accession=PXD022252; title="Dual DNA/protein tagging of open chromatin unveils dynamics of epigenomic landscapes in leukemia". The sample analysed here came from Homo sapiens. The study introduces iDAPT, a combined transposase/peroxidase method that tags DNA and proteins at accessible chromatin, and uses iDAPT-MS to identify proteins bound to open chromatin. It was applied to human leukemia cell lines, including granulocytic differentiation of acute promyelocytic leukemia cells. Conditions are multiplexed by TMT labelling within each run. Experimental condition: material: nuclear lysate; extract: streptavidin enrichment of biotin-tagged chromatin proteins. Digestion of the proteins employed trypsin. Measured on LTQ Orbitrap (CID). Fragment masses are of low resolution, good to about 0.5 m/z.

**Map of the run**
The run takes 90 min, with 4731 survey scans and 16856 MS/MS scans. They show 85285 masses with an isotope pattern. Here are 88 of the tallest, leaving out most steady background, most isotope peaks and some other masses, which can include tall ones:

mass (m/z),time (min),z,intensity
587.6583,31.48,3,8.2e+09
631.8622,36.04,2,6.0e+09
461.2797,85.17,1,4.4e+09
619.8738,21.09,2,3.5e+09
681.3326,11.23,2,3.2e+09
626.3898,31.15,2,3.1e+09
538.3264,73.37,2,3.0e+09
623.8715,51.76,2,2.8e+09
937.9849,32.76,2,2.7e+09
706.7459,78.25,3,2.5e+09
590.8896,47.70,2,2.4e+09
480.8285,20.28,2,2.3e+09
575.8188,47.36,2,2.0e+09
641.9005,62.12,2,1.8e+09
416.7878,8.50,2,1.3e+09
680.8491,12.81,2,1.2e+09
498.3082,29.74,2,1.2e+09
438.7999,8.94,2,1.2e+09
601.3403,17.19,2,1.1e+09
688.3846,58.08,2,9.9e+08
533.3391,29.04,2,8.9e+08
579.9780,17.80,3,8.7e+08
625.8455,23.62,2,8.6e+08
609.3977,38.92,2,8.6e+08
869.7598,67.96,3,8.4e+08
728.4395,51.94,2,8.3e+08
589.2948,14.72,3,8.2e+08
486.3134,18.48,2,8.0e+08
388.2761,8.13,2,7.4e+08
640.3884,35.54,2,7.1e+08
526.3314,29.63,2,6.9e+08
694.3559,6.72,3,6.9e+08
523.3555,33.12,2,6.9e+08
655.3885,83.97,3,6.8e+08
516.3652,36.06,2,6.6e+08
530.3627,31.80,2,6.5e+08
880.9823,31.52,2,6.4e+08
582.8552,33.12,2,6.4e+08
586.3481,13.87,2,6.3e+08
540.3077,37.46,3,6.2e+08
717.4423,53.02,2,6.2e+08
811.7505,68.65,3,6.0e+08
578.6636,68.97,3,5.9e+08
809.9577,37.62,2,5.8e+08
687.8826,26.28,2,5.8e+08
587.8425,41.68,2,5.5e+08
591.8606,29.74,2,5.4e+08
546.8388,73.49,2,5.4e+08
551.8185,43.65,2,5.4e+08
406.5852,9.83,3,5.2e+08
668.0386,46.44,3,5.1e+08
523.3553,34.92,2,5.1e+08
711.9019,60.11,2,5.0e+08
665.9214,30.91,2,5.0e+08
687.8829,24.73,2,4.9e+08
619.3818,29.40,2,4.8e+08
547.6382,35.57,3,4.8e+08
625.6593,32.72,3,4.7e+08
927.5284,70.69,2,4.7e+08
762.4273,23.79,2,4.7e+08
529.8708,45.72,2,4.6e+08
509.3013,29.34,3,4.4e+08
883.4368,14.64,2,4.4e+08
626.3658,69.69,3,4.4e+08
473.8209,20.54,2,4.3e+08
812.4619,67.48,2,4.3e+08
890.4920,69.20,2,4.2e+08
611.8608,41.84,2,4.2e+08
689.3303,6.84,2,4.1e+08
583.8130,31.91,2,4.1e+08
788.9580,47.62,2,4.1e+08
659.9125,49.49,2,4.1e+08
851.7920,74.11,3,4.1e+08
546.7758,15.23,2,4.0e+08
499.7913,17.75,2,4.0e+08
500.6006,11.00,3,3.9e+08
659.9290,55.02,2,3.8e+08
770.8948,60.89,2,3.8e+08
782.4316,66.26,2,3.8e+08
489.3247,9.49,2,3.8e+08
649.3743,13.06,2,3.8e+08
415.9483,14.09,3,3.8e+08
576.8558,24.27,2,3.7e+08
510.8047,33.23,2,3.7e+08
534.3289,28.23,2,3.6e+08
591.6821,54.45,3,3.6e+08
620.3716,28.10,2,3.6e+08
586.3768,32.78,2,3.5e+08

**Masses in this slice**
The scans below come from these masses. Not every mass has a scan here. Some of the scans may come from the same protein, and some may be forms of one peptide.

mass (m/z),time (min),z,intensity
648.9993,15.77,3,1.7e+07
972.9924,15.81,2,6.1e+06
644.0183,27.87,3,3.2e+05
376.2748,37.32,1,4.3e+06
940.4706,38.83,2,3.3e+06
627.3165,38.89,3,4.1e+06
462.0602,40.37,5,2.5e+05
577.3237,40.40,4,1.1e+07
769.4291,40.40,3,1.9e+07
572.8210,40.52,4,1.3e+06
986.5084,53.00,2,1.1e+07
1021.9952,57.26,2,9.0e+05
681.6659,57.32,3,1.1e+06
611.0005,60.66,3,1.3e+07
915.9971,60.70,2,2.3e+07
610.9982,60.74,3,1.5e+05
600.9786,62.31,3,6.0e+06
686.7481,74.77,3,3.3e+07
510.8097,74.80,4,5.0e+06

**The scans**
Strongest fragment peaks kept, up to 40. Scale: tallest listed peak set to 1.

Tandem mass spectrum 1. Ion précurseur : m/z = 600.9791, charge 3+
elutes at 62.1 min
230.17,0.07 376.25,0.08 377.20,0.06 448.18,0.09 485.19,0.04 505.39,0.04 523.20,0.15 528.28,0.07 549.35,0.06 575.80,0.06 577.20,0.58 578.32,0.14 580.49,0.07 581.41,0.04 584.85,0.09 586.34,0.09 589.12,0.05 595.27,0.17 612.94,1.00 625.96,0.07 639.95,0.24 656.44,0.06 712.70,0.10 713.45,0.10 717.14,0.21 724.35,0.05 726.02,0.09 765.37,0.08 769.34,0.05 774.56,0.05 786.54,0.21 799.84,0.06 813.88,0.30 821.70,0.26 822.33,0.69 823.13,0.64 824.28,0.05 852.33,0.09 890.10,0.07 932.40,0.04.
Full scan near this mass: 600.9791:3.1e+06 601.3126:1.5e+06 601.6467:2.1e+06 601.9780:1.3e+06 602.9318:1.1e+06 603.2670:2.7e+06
Putative peptide: unassigned

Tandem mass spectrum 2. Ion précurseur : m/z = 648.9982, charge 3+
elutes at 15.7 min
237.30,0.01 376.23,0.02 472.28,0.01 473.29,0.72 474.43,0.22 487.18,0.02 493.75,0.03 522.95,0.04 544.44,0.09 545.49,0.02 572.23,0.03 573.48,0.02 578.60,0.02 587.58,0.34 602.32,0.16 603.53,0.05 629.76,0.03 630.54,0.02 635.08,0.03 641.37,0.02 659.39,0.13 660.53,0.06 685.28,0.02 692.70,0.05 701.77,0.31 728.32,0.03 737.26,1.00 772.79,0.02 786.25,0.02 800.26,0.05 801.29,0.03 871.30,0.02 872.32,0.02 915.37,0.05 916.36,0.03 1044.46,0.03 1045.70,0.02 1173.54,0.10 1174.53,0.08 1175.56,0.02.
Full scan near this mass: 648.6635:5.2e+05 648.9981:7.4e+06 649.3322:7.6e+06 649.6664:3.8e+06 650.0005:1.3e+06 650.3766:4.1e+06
Putative peptide: [+229.1629]-NEEPSEEEIDAPK[+229.1629]
Confidence in the match: secure
Lower-ranked matches: none found
Fragment annotation:
376.23	y1
473.29	b2 or y2
522.95	b7^2+
544.44	y3
545.49	y3 isotope
587.58	b8^2+
602.32	b3
641.37	y4-H2O
659.39	y4
660.53	y4 isotope
701.77	b10^2+
737.26	y11^2+ or b11^2+
915.37	b6
916.36	b6 isotope
1044.46	b7
1173.54	b8
1174.53	b8 isotope

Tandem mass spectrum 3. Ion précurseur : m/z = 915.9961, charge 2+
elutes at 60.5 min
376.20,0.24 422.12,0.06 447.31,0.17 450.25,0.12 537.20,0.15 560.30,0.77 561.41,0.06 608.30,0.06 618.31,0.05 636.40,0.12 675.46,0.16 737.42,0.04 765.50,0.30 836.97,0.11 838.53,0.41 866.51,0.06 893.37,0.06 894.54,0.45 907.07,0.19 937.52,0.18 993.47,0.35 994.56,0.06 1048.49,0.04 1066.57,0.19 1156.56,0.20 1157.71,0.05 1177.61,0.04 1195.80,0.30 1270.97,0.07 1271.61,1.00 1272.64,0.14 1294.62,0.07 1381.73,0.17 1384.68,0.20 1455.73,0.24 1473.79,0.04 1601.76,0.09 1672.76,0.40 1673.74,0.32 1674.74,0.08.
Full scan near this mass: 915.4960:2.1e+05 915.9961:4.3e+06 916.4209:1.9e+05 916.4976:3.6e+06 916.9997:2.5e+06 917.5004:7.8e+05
Putative peptide: [+229.1629]-GYSVEEVYDLAK[+229.1629]
Confidence in the match: secure
Lower-ranked matches: none found
Fragment annotation:
376.20	y1
422.12	a2
447.31	y2
450.25	b2
537.20	b3
560.30	y3
561.41	y3 isotope
608.30	a4
618.31	b4-H2O
636.40	b4
675.46	y4
737.42	a5
765.50	b5
838.53	y5
866.51	a6
894.54	b6
907.07	precursor-H2O^2+
937.52	y6
993.47	b7
994.56	b7 isotope
1048.49	y7-H2O
1066.57	y7
1156.56	b8
1157.71	b8 isotope
1177.61	y8-H2O
1195.80	y8
1271.61	b9
1272.64	b9 isotope
1294.62	y9
1381.73	y10
1384.68	b10
1455.73	b11

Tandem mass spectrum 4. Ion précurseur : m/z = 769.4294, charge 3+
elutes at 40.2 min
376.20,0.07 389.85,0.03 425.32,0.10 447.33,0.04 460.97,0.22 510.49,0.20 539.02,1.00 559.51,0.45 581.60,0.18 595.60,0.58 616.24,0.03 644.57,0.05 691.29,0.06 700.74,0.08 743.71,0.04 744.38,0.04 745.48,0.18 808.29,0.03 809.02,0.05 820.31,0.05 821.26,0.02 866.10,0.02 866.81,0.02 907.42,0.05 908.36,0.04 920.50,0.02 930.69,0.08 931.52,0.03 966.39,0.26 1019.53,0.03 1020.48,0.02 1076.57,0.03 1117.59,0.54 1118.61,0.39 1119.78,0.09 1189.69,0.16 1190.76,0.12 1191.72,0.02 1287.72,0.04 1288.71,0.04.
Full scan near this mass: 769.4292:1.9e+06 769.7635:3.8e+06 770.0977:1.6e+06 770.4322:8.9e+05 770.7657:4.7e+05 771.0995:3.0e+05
Putative peptide: [+229.1629]-HVSPAGAAVGIPLSEDEAK[+229.1629]
Confidence in the match: secure
Lower-ranked matches: none found
Fragment annotation:
376.20	y1
389.85	b6^2+
425.32	b7^2+
447.33	y2
460.97	b8^2+
510.49	b9^2+
539.02	b10^2+
559.51	y8^2+
595.60	b11^2+
644.57	y10^2+
700.74	b13^2+
744.38	b14^2+
820.31	y5
821.26	y5 isotope
866.10	b16^2+
907.42	y6
908.36	y6 isotope
920.50	b8
930.69	b17^2+
966.39	b18^2+
1019.53	b9
1076.57	b10
1117.59	y8
1118.61	y8 isotope
1189.69	b11
1190.76	b11 isotope
1287.72	y10
1288.71	y10 isotope

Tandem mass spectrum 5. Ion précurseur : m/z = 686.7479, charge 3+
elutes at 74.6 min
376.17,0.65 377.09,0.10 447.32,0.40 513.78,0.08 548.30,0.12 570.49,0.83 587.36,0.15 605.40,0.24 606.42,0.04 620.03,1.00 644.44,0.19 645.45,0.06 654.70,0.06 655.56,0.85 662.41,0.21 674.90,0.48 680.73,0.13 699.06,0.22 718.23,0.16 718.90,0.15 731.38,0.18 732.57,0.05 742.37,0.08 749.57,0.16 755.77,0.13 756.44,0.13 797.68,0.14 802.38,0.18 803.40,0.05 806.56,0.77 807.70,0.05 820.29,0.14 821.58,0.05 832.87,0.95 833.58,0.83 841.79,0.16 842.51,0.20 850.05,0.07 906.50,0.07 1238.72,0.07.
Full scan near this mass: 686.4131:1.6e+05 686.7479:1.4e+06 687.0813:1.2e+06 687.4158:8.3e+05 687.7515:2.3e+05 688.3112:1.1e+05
Putative peptide: [+229.1629]-NLTALGLNLVASGGTAK[+229.1629]
Confidence in the match: secure
Lower-ranked matches: none found
Fragment annotation:
376.17	y1
377.09	y1 isotope
447.32	y2
513.78	b8^2+
548.30	y3
570.49	b9^2+
587.36	y4-H2O
605.40	y4
606.42	y4 isotope
620.03	b10^2+
644.44	y5-H2O
655.56	b11^2+
662.41	y5
680.73	precursor-H2O^3+
699.06	b12^2+
731.38	y6-H2O
732.57	y6-H2O isotope
749.57	y6
756.44	b14^2+
797.68	b15-H2O^2+
802.38	y7-H2O
806.56	b15^2+
820.29	y7
832.87	b16-H2O^2+
1238.72	b10

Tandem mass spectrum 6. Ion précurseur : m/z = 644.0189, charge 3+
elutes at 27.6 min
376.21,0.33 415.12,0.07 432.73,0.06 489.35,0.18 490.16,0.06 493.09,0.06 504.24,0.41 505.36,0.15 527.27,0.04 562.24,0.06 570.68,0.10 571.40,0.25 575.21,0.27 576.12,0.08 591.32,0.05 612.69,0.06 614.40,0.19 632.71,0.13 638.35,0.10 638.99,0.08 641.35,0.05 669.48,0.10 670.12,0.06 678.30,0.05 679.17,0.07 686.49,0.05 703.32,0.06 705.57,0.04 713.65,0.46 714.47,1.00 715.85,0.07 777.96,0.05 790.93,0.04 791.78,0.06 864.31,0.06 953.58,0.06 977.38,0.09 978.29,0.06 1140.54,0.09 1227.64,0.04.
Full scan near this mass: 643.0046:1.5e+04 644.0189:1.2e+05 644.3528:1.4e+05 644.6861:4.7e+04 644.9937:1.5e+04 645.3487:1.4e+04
Putative peptide: [+229.1629]-FTNSGQLYSQAQK[+229.1629]
Confidence in the match: secure
Lower-ranked matches: none found
Fragment annotation:
376.21	y1
432.73	b6^2+
489.35	b7^2+
504.24	y2
505.36	y2 isotope
570.68	b8^2+
575.21	y3 or b3-NH3
614.40	b9^2+
638.35	precursor-H2O^3+
669.48	b10-H2O^2+ or y10^2+
678.30	b10^2+
679.17	b4
703.32	y4
713.65	b11^2+
864.31	b6
953.58	y6
977.38	b7
978.29	b7 isotope
1140.54	b8
1227.64	b9

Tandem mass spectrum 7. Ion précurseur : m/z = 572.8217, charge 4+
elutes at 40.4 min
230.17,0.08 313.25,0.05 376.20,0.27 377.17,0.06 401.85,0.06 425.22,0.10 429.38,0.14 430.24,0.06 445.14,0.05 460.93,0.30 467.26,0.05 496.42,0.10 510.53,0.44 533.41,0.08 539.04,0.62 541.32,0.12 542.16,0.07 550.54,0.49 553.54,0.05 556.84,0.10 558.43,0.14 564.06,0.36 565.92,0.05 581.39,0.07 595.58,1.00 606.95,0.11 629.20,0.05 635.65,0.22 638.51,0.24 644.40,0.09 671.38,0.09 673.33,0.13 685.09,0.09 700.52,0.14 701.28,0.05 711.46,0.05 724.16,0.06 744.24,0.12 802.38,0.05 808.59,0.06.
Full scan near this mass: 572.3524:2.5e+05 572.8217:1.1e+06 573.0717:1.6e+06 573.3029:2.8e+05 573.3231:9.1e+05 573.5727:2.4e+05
Compared with scan 4, the neutral mass is about 18.01 Da lighter. Recurring here: that scan's b7^2+, b8^2+, b9^2+, b10^2+, b11^2+, b13^2+, b14^2+ and y1. Moved by the same mass, divided by the ion's charge: scan 4's y5 to 802.38, y8^2+ to 550.54, y10^2+ to 635.65.
Putative peptide: [+229.1629]-HVSPAGAAVGIPLSEDE[-18.0106]AK[+229.1629]
Confidence in the match: favoured
Lower-ranked matches: [+229.1629]-HVSPAGAAVGIPLSED[-18.0106]EAK[+229.1629] (outside chance)
The peaks do not settle the modification site.
Fragment annotation (top candidate):
376.20	y1
377.17	y1 isotope
401.85	y5^2+
425.22	b7^2+
445.14	y6^2+
460.93	b8^2+
510.53	b9^2+
539.04	b10^2+
541.32	y3-NH3
550.54	y8^2+
558.43	y3
595.58	b11^2+
606.95	y9^2+
635.65	y10^2+
673.33	y4
685.09	y11^2+
700.52	b13^2+
711.46	y12-H2O^2+
744.24	b14^2+
802.38	y5
808.59	b15^2+

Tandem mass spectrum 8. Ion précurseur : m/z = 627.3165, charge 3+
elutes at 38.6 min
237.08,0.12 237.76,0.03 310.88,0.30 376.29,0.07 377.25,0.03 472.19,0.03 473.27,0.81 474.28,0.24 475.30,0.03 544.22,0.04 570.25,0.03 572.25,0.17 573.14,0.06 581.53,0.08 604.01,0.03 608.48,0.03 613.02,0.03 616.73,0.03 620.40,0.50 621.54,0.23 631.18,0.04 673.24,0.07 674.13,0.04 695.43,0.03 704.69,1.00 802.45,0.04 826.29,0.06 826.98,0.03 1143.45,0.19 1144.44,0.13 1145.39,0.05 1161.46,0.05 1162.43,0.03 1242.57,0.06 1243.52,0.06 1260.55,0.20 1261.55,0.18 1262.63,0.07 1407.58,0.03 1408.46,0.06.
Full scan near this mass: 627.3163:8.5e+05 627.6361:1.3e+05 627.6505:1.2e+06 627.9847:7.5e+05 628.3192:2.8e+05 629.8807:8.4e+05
Putative peptide: TEEIAEEEETVFPK[+229.1629]
Confidence in the match: secure
Lower-ranked matches: none found
Fragment annotation:
237.08	y2^2+ or b4^2+
310.88	y3^2+
376.29	y1
377.25	y1 isotope
473.27	b4 or y2
544.22	b5
572.25	b10-H2O^2+
581.53	b10^2+
620.40	y3
621.54	y3 isotope
673.24	b6
674.13	b6 isotope
704.69	y10^2+ or b12^2+
1143.45	b10-H2O
1144.44	b10-H2O isotope
1161.46	b10
1162.43	b10 isotope
1242.57	b11-H2O
1260.55	b11
1261.55	b11 isotope
1407.58	b12

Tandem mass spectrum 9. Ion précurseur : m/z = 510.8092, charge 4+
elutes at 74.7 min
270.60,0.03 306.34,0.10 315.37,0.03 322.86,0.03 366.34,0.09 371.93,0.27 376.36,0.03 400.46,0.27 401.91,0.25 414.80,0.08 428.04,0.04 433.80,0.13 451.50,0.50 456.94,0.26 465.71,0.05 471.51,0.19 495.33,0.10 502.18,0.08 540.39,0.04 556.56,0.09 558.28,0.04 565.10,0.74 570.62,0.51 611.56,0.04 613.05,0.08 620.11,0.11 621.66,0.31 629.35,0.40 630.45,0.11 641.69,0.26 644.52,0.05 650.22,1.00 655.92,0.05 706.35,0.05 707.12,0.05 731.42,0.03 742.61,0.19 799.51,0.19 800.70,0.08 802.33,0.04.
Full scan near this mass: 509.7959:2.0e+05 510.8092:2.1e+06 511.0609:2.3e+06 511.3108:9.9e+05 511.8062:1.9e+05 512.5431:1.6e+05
Compared with scan 5, this peptide measures about 18.01 Da lighter. Recurring here: scan 5's b9^2+, b10^2+ and y1. Moved by the same mass: scan 5's y5 to 644.52, y6 to 731.42, y7 to 802.33.
Putative peptide: [+229.1629]-NLTALGLNLVASGGT[-18.0106]AK[+229.1629]
Confidence in the match: favoured
Lower-ranked matches: [+229.1629]-NLTALGLNLVAS[-18.0106]GGTAK[+229.1629] (outside chance)
The peaks do not settle the modification site.
Fragment annotation (top candidate):
322.86	y5^2+
366.34	y6^2+
371.93	b5^2+
376.36	y1
400.46	b6^2+
401.91	y7^2+
451.50	y8^2+
540.39	b3-H2O
558.28	b3
565.10	y10^2+
570.62	b9^2+
620.11	b10^2+
621.66	y11^2+
629.35	b4
630.45	b4 isotope
644.52	y5
650.22	y12^2+
706.35	y13^2+
731.42	y6
799.51	b6
800.70	b6 isotope
802.33	y7

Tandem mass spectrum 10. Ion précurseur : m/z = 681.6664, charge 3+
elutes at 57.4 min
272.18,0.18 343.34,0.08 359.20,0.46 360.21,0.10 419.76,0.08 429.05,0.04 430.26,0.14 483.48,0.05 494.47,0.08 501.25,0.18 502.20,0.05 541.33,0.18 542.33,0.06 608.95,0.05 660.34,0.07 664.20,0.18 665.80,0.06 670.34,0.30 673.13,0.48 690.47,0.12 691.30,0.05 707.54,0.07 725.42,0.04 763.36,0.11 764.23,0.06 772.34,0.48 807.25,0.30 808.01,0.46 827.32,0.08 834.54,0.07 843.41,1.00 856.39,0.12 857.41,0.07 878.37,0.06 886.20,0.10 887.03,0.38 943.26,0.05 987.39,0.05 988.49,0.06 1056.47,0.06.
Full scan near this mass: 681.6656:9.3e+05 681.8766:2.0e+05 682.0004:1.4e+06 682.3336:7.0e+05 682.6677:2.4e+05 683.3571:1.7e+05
Putative peptide: [+229.1629]-LPTPSMMNDYYAASPR
Confidence in the match: secure
Lower-ranked matches: none found
Fragment annotation:
272.18	y2
343.34	b1
359.20	y3
360.21	y3 isotope
430.26	y4
501.25	y5
502.20	y5 isotope
541.33	b3
608.95	b9^2+
664.20	y6
690.47	b10^2+
725.42	b5
772.34	b11^2+
807.25	b12^2+
827.32	y7
856.39	b6
857.41	b6 isotope
886.20	b14^2+
987.39	b7
1056.47	y9

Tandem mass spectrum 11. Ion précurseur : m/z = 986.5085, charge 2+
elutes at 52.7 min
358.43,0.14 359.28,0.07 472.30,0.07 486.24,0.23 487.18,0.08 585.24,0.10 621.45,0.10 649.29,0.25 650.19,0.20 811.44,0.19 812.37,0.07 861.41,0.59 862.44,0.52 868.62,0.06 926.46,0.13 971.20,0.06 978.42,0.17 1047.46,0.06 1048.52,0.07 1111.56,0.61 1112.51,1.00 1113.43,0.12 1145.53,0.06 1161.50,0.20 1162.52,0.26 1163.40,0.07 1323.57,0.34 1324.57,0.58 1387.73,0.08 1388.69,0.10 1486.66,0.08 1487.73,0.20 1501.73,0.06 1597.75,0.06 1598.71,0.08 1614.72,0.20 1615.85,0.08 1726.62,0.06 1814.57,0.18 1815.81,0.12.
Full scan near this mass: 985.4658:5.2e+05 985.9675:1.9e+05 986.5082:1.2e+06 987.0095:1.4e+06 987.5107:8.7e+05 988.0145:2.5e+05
Putative peptide: [+229.1629]-QQYPDWNPEILPSR
Confidence in the match: secure
Lower-ranked matches: none found
Fragment annotation:
472.30	y4
486.24	b2
487.18	b2 isotope
585.24	y5
621.45	a3
649.29	b3
811.44	y7
812.37	y7 isotope
861.41	b5
978.42	precursor-NH3^2+
1047.46	b6
1111.56	y9
1161.50	b7
1323.57	y11
1387.73	b9
1486.66	y12
1597.75	y13-NH3
1614.72	y13
1615.85	y13 isotope

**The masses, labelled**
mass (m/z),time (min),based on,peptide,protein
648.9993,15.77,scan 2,[+229.1629]-NEEPSEEEIDAPK[+229.1629],DDX21
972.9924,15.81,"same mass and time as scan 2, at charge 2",[+229.1629]-NEEPSEEEIDAPK[+229.1629],DDX21
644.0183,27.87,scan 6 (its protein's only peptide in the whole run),[+229.1629]-FTNSGQLYSQAQK[+229.1629],BABAM2 (rests on one peptide)
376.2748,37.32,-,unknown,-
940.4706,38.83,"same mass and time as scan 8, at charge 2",TEEIAEEEETVFPK[+229.1629],DDX21
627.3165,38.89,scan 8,TEEIAEEEETVFPK[+229.1629],DDX21
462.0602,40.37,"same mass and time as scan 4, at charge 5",[+229.1629]-HVSPAGAAVGIPLSEDEAK[+229.1629],ATIC
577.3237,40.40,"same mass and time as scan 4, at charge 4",[+229.1629]-HVSPAGAAVGIPLSEDEAK[+229.1629],ATIC
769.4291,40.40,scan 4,[+229.1629]-HVSPAGAAVGIPLSEDEAK[+229.1629],ATIC
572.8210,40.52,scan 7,[+229.1629]-HVSPAGAAVGIPLSEDE[-18.0106]AK[+229.1629] (uncertain),"ATIC, if the peptide is right"
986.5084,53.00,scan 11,[+229.1629]-QQYPDWNPEILPSR,ZNF638
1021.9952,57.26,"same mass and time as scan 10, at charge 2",[+229.1629]-LPTPSMMNDYYAASPR,ZNF638
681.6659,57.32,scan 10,[+229.1629]-LPTPSMMNDYYAASPR,ZNF638
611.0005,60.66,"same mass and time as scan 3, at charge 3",[+229.1629]-GYSVEEVYDLAK[+229.1629],ZNF638
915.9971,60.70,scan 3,[+229.1629]-GYSVEEVYDLAK[+229.1629],ZNF638
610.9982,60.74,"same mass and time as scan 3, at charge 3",[+229.1629]-GYSVEEVYDLAK[+229.1629],ZNF638
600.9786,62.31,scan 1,unknown,-
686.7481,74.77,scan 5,[+229.1629]-NLTALGLNLVASGGTAK[+229.1629],ATIC
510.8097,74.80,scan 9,[+229.1629]-NLTALGLNLVASGGT[-18.0106]AK[+229.1629] (site uncertain),ATIC

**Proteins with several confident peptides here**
- Scans 2 and 8: 2 peptides of Nucleolar RNA helicase 2 (DDX21, Q9NR30). These scans cover residues 41-54 and 117-129 of its 783 residues.
- Scans 3, 10 and 11: 3 peptides of Zinc finger protein 638 (ZNF638, Q14966). These scans cover residues 407-422, 459-472 and 916-927 of its 1978 residues.
- Scans 4, 5 and 9: 2 peptides of Bifunctional purine biosynthesis protein ATIC (ATIC, P31939). These scans cover residues 23-39 and 267-285 of its 592 residues. Scan 7 may belong here too.